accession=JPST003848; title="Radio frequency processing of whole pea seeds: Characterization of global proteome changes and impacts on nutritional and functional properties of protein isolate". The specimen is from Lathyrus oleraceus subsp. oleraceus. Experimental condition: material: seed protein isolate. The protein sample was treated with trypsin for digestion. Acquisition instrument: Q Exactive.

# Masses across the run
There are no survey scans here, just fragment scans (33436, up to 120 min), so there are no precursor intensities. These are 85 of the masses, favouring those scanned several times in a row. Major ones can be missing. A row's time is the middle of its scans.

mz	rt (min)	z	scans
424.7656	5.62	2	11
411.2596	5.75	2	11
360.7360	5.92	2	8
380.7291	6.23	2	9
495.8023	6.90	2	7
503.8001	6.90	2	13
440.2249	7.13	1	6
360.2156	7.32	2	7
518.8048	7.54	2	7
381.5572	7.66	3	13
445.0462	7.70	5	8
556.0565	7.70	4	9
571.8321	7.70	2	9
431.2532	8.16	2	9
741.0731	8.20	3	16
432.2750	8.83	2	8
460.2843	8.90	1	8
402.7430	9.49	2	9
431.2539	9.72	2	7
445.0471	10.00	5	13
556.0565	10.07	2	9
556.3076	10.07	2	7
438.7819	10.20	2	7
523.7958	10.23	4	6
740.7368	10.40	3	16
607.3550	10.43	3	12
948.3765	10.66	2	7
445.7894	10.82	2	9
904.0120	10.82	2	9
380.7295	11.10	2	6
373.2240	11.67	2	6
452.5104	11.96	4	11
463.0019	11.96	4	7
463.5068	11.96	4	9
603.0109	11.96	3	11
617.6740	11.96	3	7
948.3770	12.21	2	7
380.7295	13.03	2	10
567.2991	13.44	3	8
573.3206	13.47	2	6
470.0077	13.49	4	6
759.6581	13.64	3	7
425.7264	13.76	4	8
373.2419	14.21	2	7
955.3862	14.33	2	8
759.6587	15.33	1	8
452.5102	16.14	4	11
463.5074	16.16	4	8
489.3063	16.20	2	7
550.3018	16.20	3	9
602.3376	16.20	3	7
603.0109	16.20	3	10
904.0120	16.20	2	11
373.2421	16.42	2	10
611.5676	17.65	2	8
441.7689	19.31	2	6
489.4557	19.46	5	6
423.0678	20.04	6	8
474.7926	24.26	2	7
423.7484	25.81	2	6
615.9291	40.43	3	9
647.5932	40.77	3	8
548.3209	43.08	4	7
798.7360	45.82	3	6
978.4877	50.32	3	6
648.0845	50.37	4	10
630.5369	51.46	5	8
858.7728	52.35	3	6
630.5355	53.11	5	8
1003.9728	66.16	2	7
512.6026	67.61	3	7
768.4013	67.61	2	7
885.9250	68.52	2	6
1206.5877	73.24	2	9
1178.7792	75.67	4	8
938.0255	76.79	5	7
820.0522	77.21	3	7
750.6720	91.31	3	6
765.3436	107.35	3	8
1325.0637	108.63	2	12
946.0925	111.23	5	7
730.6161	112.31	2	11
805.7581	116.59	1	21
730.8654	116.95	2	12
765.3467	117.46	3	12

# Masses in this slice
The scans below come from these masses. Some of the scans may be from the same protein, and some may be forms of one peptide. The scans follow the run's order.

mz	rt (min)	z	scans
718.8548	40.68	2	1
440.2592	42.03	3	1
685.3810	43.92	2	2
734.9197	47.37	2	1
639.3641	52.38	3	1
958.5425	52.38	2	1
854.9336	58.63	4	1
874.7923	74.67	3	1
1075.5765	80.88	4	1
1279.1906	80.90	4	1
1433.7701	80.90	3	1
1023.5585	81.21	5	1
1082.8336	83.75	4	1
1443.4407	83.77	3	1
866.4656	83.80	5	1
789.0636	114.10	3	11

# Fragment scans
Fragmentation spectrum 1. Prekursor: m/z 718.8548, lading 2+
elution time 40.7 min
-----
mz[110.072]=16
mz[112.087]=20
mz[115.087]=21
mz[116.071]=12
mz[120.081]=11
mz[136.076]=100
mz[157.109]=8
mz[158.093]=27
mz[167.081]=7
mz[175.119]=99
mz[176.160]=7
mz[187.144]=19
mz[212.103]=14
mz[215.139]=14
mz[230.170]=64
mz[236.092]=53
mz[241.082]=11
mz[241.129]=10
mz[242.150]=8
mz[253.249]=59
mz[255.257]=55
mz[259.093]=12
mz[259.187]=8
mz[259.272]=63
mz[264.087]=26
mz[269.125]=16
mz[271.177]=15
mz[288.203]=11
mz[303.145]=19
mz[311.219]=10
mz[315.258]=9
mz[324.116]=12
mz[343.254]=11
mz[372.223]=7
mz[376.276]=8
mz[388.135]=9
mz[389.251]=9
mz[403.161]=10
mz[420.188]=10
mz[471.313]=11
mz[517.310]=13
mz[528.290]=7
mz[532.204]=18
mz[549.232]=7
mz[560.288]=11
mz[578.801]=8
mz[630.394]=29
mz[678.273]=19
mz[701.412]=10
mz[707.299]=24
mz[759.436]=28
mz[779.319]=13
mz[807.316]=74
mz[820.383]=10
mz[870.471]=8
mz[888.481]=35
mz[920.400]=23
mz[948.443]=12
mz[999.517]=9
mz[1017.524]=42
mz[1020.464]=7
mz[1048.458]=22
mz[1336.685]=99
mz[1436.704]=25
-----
Peak assignments: -
Candidate peptides: unknown

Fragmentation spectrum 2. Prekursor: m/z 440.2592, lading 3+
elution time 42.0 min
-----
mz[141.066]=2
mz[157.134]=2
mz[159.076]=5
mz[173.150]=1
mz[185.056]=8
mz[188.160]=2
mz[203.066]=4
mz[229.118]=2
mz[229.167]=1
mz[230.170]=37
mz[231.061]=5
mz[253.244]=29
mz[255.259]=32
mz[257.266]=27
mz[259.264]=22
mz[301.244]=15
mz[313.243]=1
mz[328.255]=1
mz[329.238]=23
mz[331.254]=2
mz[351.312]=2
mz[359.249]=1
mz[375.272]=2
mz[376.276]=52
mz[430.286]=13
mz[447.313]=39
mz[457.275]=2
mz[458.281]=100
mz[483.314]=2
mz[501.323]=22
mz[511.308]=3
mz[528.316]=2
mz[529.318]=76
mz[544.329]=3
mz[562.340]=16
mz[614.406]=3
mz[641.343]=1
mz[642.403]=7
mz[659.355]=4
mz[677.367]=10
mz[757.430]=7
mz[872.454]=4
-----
Peak assignments: 203.066: int DD-CO | 229.118: int ID | 230.170: whole tag | 231.061: int DD | 301.244: a1 | 329.238: b1 | 359.249: y1-NH3 | 376.276: y1 | 430.286: a2 | 447.313: y2 | 458.281: b2 | 501.323: a3 | 511.308: b3-H2O | 529.318: b3 | 544.329: y3-H2O | 562.340: y3 | 614.406: a4 | 642.403: b4 | 659.355: y4-H2O | 677.367: y4 | 757.430: b5 | 872.454: b6
Candidate peptides:
1. [TMT6plex]-VEAIDDAK[TMT6plex] | 0.99

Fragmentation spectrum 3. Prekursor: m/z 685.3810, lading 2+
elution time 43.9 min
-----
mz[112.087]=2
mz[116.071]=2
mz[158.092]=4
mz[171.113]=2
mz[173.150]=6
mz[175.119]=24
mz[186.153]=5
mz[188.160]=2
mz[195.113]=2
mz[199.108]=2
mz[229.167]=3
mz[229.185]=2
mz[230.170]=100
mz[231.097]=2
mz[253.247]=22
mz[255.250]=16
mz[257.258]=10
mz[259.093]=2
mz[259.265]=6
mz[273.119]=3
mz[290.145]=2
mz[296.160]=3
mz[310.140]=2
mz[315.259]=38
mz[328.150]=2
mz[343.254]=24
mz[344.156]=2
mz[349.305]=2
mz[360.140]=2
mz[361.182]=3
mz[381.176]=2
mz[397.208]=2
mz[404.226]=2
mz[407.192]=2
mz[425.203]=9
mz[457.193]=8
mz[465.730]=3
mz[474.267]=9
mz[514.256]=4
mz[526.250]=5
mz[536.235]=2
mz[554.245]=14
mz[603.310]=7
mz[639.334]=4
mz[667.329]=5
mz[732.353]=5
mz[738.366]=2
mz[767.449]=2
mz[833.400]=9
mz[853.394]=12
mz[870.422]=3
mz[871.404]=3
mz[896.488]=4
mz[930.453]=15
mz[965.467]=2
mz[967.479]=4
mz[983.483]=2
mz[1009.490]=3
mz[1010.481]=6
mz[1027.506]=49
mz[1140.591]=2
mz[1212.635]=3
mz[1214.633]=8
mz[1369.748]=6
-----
Peak assignments: 112.087: imm. R-NH3 | 158.092: y1-NH3 | 171.113: int PT-CO | 175.119: y1 | 195.113: int PP | 199.108: int PT | 230.170: whole tag | 231.097: int TE | 259.093: int EE | 273.119: y2-NH3 | 290.145: y2 | 296.160: int PPT | 310.140: int PTE-H2O | 315.259: a1 | 328.150: int PTE | 343.254: b1 | 344.156: y3-NH3 | 360.140: int TEE | 361.182: y3 | 425.203: int PPTE | 457.193: int PTEE | 465.730: y8++ | 474.267: y4 | 514.256: y9++ | 554.245: int PPTEE | 603.310: y5 | 667.329: int PPTEEI | 732.353: y6 | 767.449: b5 | 833.400: y7 | 896.488: b6 | 930.453: y8 | 1009.490: y9-H2O | 1010.481: y9-NH3 | 1027.506: y9 | 1369.748: p
Candidate peptides:
1. [TMT6plex]-IPPTEEIADR | 0.99

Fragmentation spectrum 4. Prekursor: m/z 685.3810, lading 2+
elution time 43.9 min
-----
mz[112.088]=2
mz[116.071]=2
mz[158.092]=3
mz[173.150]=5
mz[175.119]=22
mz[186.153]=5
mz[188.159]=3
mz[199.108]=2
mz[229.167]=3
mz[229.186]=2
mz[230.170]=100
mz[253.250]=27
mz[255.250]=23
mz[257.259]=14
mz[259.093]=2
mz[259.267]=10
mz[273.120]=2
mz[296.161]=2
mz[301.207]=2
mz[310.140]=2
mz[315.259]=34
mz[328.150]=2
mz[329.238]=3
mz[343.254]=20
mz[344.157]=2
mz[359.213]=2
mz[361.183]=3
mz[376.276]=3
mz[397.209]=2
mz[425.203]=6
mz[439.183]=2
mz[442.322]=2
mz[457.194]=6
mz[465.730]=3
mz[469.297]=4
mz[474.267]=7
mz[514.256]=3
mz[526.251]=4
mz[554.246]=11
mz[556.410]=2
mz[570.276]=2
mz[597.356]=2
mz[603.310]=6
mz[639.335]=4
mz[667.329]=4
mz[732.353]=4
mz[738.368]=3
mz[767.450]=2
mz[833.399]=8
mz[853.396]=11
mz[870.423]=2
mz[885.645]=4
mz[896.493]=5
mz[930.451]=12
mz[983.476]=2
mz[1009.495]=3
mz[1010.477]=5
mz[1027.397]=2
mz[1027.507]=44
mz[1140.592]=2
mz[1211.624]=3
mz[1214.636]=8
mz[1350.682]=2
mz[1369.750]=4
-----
The same precursor as scan 3 and at about the same time. Recurring here: scan 3's y4, y5, y6, y7, y8, y8++, y9 and y9++.
Peak assignments: 112.088: imm. R-NH3 | 158.092: y1-NH3 | 175.119: y1 | 230.170: whole tag | 273.120: y2-NH3 | 296.161: int PPT | 310.140: int PTE-H2O | 315.259: a1 | 328.150: int PTE | 343.254: b1 | 344.157: y3-NH3 | 361.183: y3 | 425.203: int PPTE | 457.194: int PTEE | 465.730: y8++ | 474.267: y4 | 514.256: y9++ | 554.246: int PPTEE | 570.276: int PTEEI | 603.310: y5 | 667.329: int PPTEEI | 732.353: y6 | 767.450: b5 | 833.399: y7 | 896.493: b6 | 930.451: y8 | 1009.495: y9-H2O | 1010.477: y9-NH3 | 1027.507: y9 | 1369.750: p
Candidate peptides:
1. [TMT6plex]-IPPTEEIADR | 0.99

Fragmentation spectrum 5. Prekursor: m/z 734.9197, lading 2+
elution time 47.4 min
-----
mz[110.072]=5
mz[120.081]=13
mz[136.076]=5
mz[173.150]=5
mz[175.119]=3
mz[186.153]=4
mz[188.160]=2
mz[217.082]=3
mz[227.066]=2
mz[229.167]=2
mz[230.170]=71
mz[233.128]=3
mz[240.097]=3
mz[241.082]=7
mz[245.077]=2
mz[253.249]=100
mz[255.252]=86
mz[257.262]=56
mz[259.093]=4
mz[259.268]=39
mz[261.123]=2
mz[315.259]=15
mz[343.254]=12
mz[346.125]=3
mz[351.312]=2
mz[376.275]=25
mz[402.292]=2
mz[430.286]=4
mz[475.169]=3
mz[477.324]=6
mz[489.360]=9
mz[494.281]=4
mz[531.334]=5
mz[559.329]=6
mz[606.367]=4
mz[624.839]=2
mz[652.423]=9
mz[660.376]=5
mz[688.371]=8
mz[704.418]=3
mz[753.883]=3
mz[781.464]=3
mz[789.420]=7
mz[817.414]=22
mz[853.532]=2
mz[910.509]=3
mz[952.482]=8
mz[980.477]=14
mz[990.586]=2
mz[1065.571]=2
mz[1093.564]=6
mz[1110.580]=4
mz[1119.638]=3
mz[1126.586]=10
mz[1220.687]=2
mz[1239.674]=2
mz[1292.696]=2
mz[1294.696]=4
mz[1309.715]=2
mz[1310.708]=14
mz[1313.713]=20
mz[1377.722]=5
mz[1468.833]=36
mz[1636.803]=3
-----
Peak assignments: 136.076: imm. Y | 230.170: whole tag | 315.259: a1 | 343.254: b1 | 346.125: int SEE | 376.275: y1 | 402.292: a2 | 430.286: b2 | 475.169: int SEEE | 489.360: y2 | 531.334: a3 | 559.329: b3 | 652.423: y3 | 660.376: a4 | 688.371: b4 | 781.464: y4 | 789.420: a5 | 817.414: b5 | 910.509: y5 | 952.482: a6 | 980.477: b6 | 1065.571: a7 | 1093.564: b7 | 1126.586: y7 | 1468.833: p
Candidate peptides:
1. [TMT6plex]-ISEEEYIK[TMT6plex] | 0.99

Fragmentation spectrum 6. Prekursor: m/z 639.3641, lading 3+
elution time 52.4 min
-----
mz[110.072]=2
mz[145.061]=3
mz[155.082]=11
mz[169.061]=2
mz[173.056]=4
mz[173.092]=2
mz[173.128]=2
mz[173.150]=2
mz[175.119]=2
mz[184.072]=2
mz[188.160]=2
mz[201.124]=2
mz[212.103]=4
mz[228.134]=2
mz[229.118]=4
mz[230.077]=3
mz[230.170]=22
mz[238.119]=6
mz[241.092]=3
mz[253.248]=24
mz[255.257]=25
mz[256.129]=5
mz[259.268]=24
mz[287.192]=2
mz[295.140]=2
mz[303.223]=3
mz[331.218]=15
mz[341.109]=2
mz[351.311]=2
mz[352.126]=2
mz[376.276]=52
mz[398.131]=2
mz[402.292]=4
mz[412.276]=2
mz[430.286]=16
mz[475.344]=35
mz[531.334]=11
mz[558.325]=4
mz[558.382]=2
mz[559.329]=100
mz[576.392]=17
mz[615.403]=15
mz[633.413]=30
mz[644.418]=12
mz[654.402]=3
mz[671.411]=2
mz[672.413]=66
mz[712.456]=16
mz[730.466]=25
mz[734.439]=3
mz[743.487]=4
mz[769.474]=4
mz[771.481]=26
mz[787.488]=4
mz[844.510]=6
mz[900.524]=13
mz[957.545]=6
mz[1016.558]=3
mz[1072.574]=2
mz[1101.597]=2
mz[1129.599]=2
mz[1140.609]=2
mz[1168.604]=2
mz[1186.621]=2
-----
Peak assignments: 145.061: int GN[Deamidated]-CO | 155.082: int GP | 173.056: int GN[Deamidated] | 173.128: int TV-CO | 201.124: int TV | 212.103: int GGP | 229.118: int VE | 230.077: int GN[Deamidated]G | 230.170: whole tag | 238.119: int PGT-H2O | 256.129: int PGT | 303.223: a1 | 331.218: b1 | 376.276: y1 | 402.292: a2 | 412.276: b2-H2O | 430.286: b2 | 475.344: y2 | 531.334: a3 | 558.382: y3-H2O | 559.329: b3 | 576.392: y3 | 615.403: y4-H2O | 633.413: y4 | 644.418: a4 | 654.402: b4-H2O | 672.413: b4 | 712.456: y5-H2O | 730.466: y5 | 743.487: a5 | 769.474: y6-H2O | 771.481: b5 | 787.488: y6 | 844.510: y7 | 900.524: b6 | 957.545: b7 | 1016.558: y9 | 1072.574: b8 | 1101.597: a9 | 1129.599: b9 | 1168.604: b10-H2O | 1186.621: b10
Candidate peptides:
1. [TMT6plex]-TVEIVEGN[Deamidated]GGPGTVK[TMT6plex] | 0.99

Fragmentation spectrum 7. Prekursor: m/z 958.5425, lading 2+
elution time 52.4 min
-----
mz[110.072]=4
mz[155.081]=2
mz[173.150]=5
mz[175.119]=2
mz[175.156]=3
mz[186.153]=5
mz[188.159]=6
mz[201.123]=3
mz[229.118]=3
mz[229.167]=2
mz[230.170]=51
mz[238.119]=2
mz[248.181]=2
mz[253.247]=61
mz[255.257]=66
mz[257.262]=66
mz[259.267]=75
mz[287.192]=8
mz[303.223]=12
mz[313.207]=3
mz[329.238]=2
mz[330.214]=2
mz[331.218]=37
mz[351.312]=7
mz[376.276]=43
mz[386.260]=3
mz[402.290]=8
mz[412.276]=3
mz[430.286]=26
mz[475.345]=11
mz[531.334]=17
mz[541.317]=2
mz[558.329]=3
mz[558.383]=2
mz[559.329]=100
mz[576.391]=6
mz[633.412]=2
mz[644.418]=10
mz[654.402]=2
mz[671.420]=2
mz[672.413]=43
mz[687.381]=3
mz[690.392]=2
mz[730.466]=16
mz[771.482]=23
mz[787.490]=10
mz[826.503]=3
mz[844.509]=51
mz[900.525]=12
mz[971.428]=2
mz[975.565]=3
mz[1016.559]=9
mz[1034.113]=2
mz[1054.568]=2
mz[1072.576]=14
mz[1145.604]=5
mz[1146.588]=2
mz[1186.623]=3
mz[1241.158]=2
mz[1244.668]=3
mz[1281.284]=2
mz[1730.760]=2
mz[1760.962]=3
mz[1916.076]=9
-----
Same neutral mass as scan 6, in a different charge state and at about the same time. Recurring here: scan 6's y1, y2, y3, y4, y5, y6, y7 and y9.
Peak assignments: 155.081: int GP | 201.123: int TV | 229.118: int VE | 230.170: whole tag | 303.223: a1 | 331.218: b1 | 376.276: y1 | 402.290: a2 | 412.276: b2-H2O | 430.286: b2 | 475.345: y2 | 531.334: a3 | 541.317: b3-H2O | 558.383: y3-H2O | 559.329: b3 | 576.391: y3 | 633.412: y4 | 644.418: a4 | 654.402: b4-H2O | 672.413: b4 | 730.466: y5 | 771.482: b5 | 787.490: y6 | 826.503: y7-H2O | 844.509: y7 | 900.525: b6 | 1016.559: y9 | 1054.568: b8-H2O | 1072.576: b8 | 1145.604: y10 | 1186.623: b10 | 1244.668: y11 | 1916.076: p
Candidate peptides:
1. [TMT6plex]-TVEIVEGN[Deamidated]GGPGTVK[TMT6plex] | 0.99

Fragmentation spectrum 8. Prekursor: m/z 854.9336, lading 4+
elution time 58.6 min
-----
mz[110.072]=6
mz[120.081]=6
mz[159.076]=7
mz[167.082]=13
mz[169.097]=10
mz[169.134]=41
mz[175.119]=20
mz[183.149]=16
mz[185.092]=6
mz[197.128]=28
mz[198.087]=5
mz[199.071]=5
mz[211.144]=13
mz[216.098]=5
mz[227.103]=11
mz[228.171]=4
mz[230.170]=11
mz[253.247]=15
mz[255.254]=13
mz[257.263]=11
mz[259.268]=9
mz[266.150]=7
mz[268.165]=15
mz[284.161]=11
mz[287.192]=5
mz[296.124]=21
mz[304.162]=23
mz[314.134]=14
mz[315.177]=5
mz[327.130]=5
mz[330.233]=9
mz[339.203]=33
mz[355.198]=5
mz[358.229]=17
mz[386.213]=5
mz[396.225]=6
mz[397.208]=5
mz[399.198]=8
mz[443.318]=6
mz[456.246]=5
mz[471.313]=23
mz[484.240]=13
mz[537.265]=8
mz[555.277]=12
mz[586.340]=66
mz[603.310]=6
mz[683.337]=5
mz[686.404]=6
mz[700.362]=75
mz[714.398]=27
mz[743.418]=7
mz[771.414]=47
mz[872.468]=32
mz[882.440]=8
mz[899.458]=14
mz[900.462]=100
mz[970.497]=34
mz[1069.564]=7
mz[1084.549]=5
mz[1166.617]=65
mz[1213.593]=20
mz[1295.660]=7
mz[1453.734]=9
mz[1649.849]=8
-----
Peak assignments: 159.076: int SA | 167.082: int PS-H2O | 169.097: int AP | 169.134: int PV-CO | 175.119: y1 | 183.149: int PL-CO | 185.092: int PS | 197.128: int PV | 198.087: int QS-H2O | 211.144: int PL | 216.098: int QS | 227.103: int EP | 230.170: whole tag | 266.150: int PVS-H2O | 268.165: int PVA | 284.161: int PVS | 287.192: b1 | 296.124: int EPS-H2O | 304.162: y2 | 314.134: int EPS | 330.233: a2 | 339.203: int PLQ | 355.198: int PVSA | 358.229: b2 | 396.225: int PVAQ | 397.208: int AEPV | 443.318: a3 | 471.313: b3 | 484.240: int PVSAE | 555.277: int PLQSE | 586.340: b4 | 603.310: y5 | 683.337: y6-NH3 | 686.404: a5 | 700.362: y6 | 714.398: b5 | 771.414: b6 | 872.468: a7 | 899.458: y8 | 900.462: b7 | 970.497: y9 | 1069.564: y10 | 1084.549: b9 | 1166.617: y11 | 1213.593: b10 | 1295.660: y12 | 1453.734: y14 | 1649.849: y16
Candidate peptides:
1. [TMT6plex]-GAIDQGEPSEPLQSEPVSAEPVAQAPAVEER | 0.99

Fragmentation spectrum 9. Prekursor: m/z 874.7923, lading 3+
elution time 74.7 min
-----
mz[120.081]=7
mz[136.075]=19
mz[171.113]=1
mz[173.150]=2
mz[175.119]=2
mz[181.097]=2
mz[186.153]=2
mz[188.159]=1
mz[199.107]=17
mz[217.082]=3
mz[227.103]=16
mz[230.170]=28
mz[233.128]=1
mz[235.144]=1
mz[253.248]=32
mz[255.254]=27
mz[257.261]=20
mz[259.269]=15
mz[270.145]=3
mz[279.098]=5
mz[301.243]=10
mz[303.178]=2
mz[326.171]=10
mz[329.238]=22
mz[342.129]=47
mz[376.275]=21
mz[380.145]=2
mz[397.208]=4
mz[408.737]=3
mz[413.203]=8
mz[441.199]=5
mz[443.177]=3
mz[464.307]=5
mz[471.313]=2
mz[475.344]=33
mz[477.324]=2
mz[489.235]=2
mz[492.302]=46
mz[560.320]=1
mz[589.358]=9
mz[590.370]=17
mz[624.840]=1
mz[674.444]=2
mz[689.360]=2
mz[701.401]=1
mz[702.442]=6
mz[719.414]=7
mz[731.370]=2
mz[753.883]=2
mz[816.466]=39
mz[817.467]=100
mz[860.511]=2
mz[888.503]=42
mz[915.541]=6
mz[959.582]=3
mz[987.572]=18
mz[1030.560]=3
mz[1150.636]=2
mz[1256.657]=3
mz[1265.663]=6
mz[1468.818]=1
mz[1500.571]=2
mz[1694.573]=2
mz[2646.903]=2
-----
Peak assignments: 136.075: imm. Y | 171.113: int AV | 181.097: int TP-H2O | 199.107: int TP | 217.082: int DT | 227.103: int PE | 230.170: whole tag | 279.098: int YD | 301.243: a1 | 326.171: int PLD | 329.238: b1 | 342.129: int PED | 376.275: y1 | 380.145: int YDT | 397.208: int PLDA | 408.737: y5++ | 441.199: int PEDV | 443.177: int DTPE | 464.307: a2 | 475.344: y2 | 489.235: int YPLD | 492.302: b2 | 589.358: b3 | 590.370: y3 | 674.444: a4 | 701.401: y4-H2O | 702.442: b4 | 719.414: y4 | 816.466: y5 | 817.467: b5 | 860.511: a6 | 888.503: b6 | 915.541: y6 | 959.582: a7 | 987.572: b7 | 1030.560: y7 | 1150.636: b8 | 1256.657: y9 | 1265.663: b9
Candidate peptides:
1. [TMT6plex]-VYPLDAVYDTPEDVPEDVK[TMT6plex] | 0.99

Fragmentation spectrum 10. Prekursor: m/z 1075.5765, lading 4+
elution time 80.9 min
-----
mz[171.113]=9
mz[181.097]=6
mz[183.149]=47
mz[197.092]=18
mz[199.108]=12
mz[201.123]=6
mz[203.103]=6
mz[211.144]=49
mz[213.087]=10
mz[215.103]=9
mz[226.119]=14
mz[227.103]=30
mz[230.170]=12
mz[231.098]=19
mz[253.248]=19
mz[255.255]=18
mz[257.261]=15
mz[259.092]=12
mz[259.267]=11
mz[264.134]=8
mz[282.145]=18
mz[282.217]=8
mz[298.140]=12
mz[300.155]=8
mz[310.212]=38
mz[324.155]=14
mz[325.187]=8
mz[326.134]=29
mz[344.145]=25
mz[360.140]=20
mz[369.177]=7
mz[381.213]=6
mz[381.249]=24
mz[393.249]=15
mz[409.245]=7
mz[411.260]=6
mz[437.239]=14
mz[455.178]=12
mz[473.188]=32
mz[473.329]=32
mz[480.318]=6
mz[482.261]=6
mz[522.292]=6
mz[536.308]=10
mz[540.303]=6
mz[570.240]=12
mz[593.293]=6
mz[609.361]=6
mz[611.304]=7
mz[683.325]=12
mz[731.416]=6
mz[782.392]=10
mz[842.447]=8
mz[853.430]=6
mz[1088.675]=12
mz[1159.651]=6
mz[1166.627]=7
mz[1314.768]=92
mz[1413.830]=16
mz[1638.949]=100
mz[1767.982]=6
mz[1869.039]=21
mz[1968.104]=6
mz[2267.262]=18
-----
Peak assignments: 171.113: int VA | 181.097: int PT-H2O | 183.149: int PI-CO | 197.092: b2-H2O | 199.108: int PT | 201.123: int VT | 203.103: int TT | 211.144: int PI | 213.087: int TE-H2O | 215.103: b2 | 226.119: int PQ | 227.103: int EP | 230.170: whole tag | 231.098: int TE | 259.092: int EE | 282.145: int AVE-H2O | 300.155: int AVE | 310.212: int PIV | 324.155: int PEP | 325.187: int PQV | 326.134: b3-H2O | 344.145: b3 | 360.140: int TEE | 381.249: int PIVA | 411.260: int PIVT | 437.239: int PEPI | 455.178: b4-H2O | 473.188: b4 | 473.329: y2 | 480.318: int PIVAV | 536.308: int PEPIV | 540.303: int PIVTE | 570.240: b5 | 609.361: y6++ | 683.325: b6 | 731.416: y4 | 782.392: b7 | 842.447: int PEK[TMT6plex]EE | 853.430: b8 | 1088.675: y5 | 1314.768: y7 | 1413.830: y8 | 1638.949: y10 | 1767.982: y11 | 1869.039: y12 | 1968.104: y13 | 2267.262: y16
Candidate peptides:
1. [Acetyl]-ATEEPIVAVESVPEPIVTEPTTVTEPQVPEK[TMT6plex]EEPK[TMT6plex] | 0.99

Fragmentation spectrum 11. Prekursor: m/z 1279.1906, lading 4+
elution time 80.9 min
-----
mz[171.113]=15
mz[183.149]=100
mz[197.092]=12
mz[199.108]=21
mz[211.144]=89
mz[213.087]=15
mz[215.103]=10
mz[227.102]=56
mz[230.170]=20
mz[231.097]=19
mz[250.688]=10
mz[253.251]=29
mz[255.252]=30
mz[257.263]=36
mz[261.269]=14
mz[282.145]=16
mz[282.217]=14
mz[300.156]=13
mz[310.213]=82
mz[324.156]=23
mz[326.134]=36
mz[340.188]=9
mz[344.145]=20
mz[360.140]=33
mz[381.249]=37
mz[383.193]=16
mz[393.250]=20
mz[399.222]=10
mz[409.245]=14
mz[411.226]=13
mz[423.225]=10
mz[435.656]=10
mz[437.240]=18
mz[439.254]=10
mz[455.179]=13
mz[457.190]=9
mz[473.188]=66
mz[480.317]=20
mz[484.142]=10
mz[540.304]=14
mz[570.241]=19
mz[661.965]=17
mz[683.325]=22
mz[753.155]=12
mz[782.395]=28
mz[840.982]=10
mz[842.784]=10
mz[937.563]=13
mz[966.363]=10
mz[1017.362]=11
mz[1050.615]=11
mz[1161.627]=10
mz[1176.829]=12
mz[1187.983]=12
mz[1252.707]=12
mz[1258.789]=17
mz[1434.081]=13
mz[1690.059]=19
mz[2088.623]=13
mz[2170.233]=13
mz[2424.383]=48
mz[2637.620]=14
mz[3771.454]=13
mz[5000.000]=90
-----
Peak assignments: 197.092: b2-H2O | 215.103: b2 | 230.170: whole tag | 326.134: b3-H2O | 344.145: b3 | 455.179: b4-H2O | 473.188: b4 | 570.241: b5 | 683.325: b6 | 782.395: b7 | 937.563: y10++ | 1050.615: y12++ | 1258.789: y7
Candidate peptides:
1. [Acetyl]-ATEEPIVAVETVPEPIVTEPTTITEPEVPEK[TMT6plex]EEPK[TMT6plex]AEVEK[TMT6plex] | 0.60

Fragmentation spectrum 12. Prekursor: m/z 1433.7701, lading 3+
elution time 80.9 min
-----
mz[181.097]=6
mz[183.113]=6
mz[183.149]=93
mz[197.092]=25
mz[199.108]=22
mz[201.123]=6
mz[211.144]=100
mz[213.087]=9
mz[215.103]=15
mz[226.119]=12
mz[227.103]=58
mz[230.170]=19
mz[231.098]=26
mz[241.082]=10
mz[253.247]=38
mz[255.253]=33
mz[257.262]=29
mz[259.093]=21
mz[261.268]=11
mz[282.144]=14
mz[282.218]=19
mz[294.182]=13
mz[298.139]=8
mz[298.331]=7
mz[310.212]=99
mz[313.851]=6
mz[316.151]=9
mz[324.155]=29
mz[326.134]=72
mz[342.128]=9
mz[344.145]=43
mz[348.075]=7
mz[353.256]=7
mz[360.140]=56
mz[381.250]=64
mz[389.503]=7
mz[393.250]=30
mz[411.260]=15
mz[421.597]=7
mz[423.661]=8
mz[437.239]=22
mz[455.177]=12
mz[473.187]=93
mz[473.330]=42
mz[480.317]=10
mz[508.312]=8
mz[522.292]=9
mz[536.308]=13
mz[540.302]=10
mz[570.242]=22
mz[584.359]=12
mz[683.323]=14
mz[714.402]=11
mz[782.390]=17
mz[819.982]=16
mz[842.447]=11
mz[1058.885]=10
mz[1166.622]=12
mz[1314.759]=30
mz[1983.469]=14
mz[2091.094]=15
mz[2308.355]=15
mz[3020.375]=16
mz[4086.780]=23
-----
Same neutral mass as scan 10, at another charge and at about the same time. Shared peaks include scan 10's b2, b3, b4, b5, b6, b7, y2 and y7.
Peak assignments: 197.092: b2-H2O | 215.103: b2 | 230.170: whole tag | 310.212: int PIV | 316.151: a3 | 324.155: int PEP | 326.134: b3-H2O | 342.128: int TEE-H2O | 344.145: b3 | 360.140: int TEE | 381.250: int PIVA | 411.260: int PIVT | 437.239: int PEPI | 455.177: b4-H2O | 473.187: b4 | 473.330: y2 | 480.317: int PIVAV | 536.308: int PEPIV | 540.302: int PIVTE | 570.242: b5 | 584.359: y3-H2O | 683.323: b6 | 782.390: b7 | 819.982: y10++ | 842.447: int PEK[TMT6plex]EE | 1314.759: y7
Candidate peptides:
1. [Acetyl]-ATEEPIVAVESVPEPIVTEPTTVTEPQVPEK[TMT6plex]EEPK[TMT6plex] | 0.90

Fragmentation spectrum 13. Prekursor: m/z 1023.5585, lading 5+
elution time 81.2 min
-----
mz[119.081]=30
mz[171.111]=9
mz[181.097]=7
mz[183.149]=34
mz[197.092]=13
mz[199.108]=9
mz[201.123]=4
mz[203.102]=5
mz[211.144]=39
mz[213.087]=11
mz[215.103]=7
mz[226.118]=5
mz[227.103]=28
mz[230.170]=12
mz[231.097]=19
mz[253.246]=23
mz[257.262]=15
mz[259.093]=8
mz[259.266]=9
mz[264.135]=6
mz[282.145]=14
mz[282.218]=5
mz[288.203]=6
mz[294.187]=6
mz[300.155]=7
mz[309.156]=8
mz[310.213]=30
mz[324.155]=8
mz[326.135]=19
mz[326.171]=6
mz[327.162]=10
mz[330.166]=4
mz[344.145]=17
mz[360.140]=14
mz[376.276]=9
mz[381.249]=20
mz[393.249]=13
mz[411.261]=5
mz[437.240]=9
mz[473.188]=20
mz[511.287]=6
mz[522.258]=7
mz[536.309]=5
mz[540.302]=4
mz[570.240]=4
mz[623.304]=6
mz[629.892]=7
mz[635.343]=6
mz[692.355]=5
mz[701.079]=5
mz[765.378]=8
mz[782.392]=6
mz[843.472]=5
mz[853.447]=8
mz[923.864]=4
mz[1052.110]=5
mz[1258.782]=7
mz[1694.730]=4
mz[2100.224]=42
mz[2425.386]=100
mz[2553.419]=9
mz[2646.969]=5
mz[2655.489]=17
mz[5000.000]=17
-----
Peak assignments: 197.092: b2-H2O | 215.103: b2 | 230.170: whole tag | 282.145: int AVE-H2O | 294.187: y3-NH3++ | 300.155: int AVE | 310.213: int PIV | 324.155: int PEP | 326.135: b3-H2O | 326.171: int VPE | 330.166: int VET | 344.145: b3 | 360.140: int TEE | 376.276: y1 | 381.249: int PIVA | 411.261: int PIVT | 437.240: int PEPI | 473.188: b4 | 536.309: int PEPIV | 540.302: int PIVTE | 570.240: b5 | 629.892: y7++ | 782.392: b7 | 1258.782: y7 | 2100.224: y12 | 2425.386: y15 | 2655.489: y17
Candidate peptides:
1. [Acetyl]-ATEEPIVAVETVPEPIVTEPTTITEPEVPEK[TMT6plex]EEPK[TMT6plex]AEVEK[TMT6plex] | 0.90

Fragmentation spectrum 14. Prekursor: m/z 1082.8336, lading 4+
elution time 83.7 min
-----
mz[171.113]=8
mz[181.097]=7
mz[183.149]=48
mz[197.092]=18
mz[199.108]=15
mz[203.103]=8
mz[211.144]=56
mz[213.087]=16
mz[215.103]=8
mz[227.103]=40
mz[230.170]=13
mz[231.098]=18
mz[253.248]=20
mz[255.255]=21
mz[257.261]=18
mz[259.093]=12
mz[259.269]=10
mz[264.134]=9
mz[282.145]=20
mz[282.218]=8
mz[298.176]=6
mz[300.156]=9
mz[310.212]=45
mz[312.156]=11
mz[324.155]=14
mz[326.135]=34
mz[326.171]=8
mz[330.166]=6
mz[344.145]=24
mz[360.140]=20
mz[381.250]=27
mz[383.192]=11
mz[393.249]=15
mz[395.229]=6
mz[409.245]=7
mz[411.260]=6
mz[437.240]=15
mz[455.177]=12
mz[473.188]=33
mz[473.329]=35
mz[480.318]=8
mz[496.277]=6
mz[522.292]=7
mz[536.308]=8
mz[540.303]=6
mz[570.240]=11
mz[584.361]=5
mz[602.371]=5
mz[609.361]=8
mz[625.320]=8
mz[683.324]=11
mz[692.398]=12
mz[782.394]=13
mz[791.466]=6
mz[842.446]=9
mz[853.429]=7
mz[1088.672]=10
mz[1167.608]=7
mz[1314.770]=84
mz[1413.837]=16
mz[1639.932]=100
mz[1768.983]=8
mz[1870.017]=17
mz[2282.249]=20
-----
Against scan 13, the neutral mass is about 785.45 Da lighter. The peaks in common include that scan's b2, b3, b4, b5 and b7. Moved by the same mass: scan 13's y7 to 473.329 (y2 here), y12 to 1314.770 (y7 here), y15 to 1639.932 (y10 here), y17 to 1870.017 (y12 here).
Peak assignments: 171.113: int VA | 181.097: int PT-H2O | 183.149: int PI-CO | 197.092: b2-H2O | 199.108: int PT | 203.103: int TT | 211.144: int PI | 213.087: int TE-H2O | 215.103: b2 | 227.103: int EP | 230.170: whole tag | 231.098: int TE | 259.093: int EE | 282.145: int AVE-H2O | 298.176: int TVP | 300.156: int AVE | 310.212: int PIV | 312.156: int VET-H2O | 324.155: int PEP | 326.135: b3-H2O | 326.171: int VPE | 330.166: int VET | 344.145: b3 | 360.140: int TEE | 381.250: int PIVA | 411.260: int PIVT | 437.240: int PEPI | 455.177: b4-H2O | 473.188: b4 | 473.329: y2 | 480.318: int PIVAV | 536.308: int PEPIV | 540.303: int PIVTE | 570.240: b5 | 584.361: y3-H2O | 602.371: y3 | 609.361: y6++ | 683.324: b6 | 782.394: b7 | 842.446: int PEK[TMT6plex]EE | 853.429: b8 | 1088.672: y5 | 1314.770: y7 | 1413.837: y8 | 1639.932: y10 | 1768.983: y11 | 1870.017: y12 | 2282.249: y16
Candidate peptides:
1. [Acetyl]-ATEEPIVAVETVPEPIVTEPTTITEPEVPEK[TMT6plex]EEPK[TMT6plex] | 0.98

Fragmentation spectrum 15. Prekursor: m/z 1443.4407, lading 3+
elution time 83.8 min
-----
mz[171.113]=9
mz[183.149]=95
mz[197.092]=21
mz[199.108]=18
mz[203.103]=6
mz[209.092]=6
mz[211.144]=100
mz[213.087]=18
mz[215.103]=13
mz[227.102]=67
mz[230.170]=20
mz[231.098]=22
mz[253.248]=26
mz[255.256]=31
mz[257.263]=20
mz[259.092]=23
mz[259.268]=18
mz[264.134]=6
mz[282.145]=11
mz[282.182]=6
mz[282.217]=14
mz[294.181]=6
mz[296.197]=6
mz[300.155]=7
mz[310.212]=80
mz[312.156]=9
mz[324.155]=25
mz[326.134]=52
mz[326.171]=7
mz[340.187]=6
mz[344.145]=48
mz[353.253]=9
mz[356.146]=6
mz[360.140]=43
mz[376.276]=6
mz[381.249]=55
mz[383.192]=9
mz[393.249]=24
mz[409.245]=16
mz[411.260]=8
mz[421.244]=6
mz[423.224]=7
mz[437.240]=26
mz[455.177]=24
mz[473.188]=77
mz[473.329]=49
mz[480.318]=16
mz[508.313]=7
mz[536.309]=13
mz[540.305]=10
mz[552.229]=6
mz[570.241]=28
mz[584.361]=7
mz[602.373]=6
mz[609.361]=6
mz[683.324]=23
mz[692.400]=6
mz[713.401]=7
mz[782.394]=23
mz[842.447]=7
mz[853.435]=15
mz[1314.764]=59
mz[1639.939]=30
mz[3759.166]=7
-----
Same neutral mass as scan 14, at another charge and at about the same time. The peaks in common include that scan's b6, b7, b8, y2, y3, y6++, y7 and y10.
Peak assignments: 197.092: b2-H2O | 215.103: b2 | 230.170: whole tag | 282.145: int AVE-H2O | 300.155: int AVE | 310.212: int PIV | 324.155: int PEP | 326.134: b3-H2O | 326.171: int VPE | 340.187: int EPI | 344.145: b3 | 356.146: int EEP | 360.140: int TEE | 376.276: y1 | 381.249: int PIVA | 411.260: int PIVT | 423.224: int VPEP | 437.240: int PEPI | 455.177: b4-H2O | 473.188: b4 | 473.329: y2 | 480.318: int PIVAV | 536.309: int PEPIV | 540.305: int PIVTE | 552.229: b5-H2O | 570.241: b5 | 584.361: y3-H2O | 602.373: y3 | 609.361: y6++ | 683.324: b6 | 713.401: y4-H2O | 782.394: b7 | 842.447: int PEK[TMT6plex]EE | 853.435: b8 | 1314.764: y7 | 1639.939: y10
Candidate peptides:
1. [Acetyl]-ATEEPIVAVETVPEPIVTEPTTITEPEVPEK[TMT6plex]EEPK[TMT6plex] | 0.90

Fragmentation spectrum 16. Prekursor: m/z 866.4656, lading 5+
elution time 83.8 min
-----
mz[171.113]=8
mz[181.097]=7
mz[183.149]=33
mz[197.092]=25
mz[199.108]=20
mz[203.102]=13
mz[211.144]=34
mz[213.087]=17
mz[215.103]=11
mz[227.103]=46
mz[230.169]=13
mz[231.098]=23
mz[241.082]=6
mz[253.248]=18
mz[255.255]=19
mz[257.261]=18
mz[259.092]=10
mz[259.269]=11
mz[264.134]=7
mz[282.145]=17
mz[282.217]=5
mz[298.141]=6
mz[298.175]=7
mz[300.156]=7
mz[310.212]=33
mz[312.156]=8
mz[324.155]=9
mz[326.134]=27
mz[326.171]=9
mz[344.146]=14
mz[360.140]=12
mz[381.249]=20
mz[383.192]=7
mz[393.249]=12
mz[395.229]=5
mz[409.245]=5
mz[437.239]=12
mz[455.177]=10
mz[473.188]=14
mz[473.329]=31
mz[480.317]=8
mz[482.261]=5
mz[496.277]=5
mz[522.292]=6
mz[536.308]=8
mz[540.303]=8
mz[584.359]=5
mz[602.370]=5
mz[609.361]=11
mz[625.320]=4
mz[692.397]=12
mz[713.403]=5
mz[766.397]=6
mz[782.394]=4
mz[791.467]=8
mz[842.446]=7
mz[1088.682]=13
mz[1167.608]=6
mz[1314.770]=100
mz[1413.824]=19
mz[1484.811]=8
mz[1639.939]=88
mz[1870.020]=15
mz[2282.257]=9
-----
The same neutral mass as scan 15, in a different charge state and at about the same time. The peaks in common include scan 15's b3, b4, b7, y2, y3, y6++, y7 and y10.
Peak assignments: 171.113: int VA | 181.097: int PT-H2O | 183.149: int PI-CO | 197.092: b2-H2O | 199.108: int PT | 203.102: int TT | 211.144: int PI | 213.087: int TE-H2O | 215.103: b2 | 227.103: int EP | 230.169: whole tag | 231.098: int TE | 241.082: int EE-H2O | 259.092: int EE | 282.145: int AVE-H2O | 298.175: int TVP | 300.156: int AVE | 310.212: int PIV | 324.155: int PEP | 326.134: b3-H2O | 326.171: int VPE | 344.146: b3 | 360.140: int TEE | 381.249: int PIVA | 437.239: int PEPI | 455.177: b4-H2O | 473.188: b4 | 473.329: y2 | 480.317: int PIVAV | 536.308: int PEPIV | 540.303: int PIVTE | 584.359: y3-H2O | 602.370: y3 | 609.361: y6++ | 713.403: y4-H2O | 782.394: b7 | 842.446: int PEK[TMT6plex]EE | 1088.682: y5 | 1314.770: y7 | 1413.824: y8 | 1639.939: y10 | 1870.020: y12 | 2282.257: y16
Candidate peptides:
1. [Acetyl]-ATEEPIVAVETVPEPIVTEPTTITEPEVPEK[TMT6plex]EEPK[TMT6plex] | 0.90

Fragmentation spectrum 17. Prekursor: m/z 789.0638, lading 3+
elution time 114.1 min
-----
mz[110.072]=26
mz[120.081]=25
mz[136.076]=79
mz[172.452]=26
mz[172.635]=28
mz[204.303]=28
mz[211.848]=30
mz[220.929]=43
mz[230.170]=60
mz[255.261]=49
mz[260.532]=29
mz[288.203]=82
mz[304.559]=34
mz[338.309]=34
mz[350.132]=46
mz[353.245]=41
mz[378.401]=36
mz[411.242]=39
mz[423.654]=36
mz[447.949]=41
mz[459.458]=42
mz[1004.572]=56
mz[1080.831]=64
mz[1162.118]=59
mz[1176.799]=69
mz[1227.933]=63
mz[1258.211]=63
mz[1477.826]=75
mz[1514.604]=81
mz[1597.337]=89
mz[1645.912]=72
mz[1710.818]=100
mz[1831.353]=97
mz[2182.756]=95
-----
Peak assignments: -
Candidate peptides: no peptide assigned

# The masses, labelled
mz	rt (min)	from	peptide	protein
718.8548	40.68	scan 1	no label	-
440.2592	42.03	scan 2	[TMT6plex]-VEAIDDAK[TMT6plex]	ABA-responsive protein ABR18 (Q06930)
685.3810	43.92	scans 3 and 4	[TMT6plex]-IPPTEEIADR	5-methyltetrahydropteroyltriglutamate--homocysteine S-methyltransferase (A0A068LJH6)
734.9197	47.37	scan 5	[TMT6plex]-ISEEEYIK[TMT6plex]	5-methyltetrahydropteroyltriglutamate--homocysteine S-methyltransferase (A0A068LJH6)
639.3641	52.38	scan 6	[TMT6plex]-TVEIVEGN[Deamidated]GGPGTVK[TMT6plex]	a variant or close relative of ABA-responsive protein ABR18 (Q06930)
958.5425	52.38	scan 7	[TMT6plex]-TVEIVEGN[Deamidated]GGPGTVK[TMT6plex]	a variant or close relative of ABA-responsive protein ABR18 (Q06930)
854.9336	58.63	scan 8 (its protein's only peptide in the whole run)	[TMT6plex]-GAIDQGEPSEPLQSEPVSAEPVAQAPAVEER	Plant UBX domain-containing protein 1 (A0A9D5BGV7) (rests on one peptide)
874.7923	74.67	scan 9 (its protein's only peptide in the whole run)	[TMT6plex]-VYPLDAVYDTPEDVPEDVK[TMT6plex]	Enoyl-[acyl-carrier-protein] reductase [NADH], chloroplastic (A0A9D4Y040) (rests on one peptide)
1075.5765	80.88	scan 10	[Acetyl]-ATEEPIVAVESVPEPIVTEPTTVTEPQVPEK[TMT6plex]EEPK[TMT6plex]	a variant or close relative of Histone H1 (P08283)
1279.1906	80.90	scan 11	[Acetyl]-ATEEPIVAVETVPEPIVTEPTTITEPEVPEK[TMT6plex]EEPK[TMT6plex]AEVEK[TMT6plex] (uncertain)	Histone H1 (P08283), if the peptide is right
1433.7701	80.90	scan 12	[Acetyl]-ATEEPIVAVESVPEPIVTEPTTVTEPQVPEK[TMT6plex]EEPK[TMT6plex]	a variant or close relative of Histone H1 (P08283)
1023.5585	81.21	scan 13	[Acetyl]-ATEEPIVAVETVPEPIVTEPTTITEPEVPEK[TMT6plex]EEPK[TMT6plex]AEVEK[TMT6plex]	Histone H1 (P08283)
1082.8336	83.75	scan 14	[Acetyl]-ATEEPIVAVETVPEPIVTEPTTITEPEVPEK[TMT6plex]EEPK[TMT6plex]	Histone H1 (P08283)
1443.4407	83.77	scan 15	[Acetyl]-ATEEPIVAVETVPEPIVTEPTTITEPEVPEK[TMT6plex]EEPK[TMT6plex]	Histone H1 (P08283)
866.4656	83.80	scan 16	[Acetyl]-ATEEPIVAVETVPEPIVTEPTTITEPEVPEK[TMT6plex]EEPK[TMT6plex]	Histone H1 (P08283)
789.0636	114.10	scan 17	no label	-

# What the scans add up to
- Scans 2, 6 and 7: 2 peptides of ABA-responsive protein ABR18 (Q06930) or of its close relatives.
- Scans 3, 4 and 5: 2 peptides of 5-methyltetrahydropteroyltriglutamate--homocysteine S-methyltransferase (KIW84_032937, A0A068LJH6). These scans cover residues 458-465 and 705-714 of its 763 residues.
- Scans 10, 12, 13, 14, 15 and 16: 3 peptides of Histone H1 (P08283) or of its close relatives. Scan 11 may belong here too.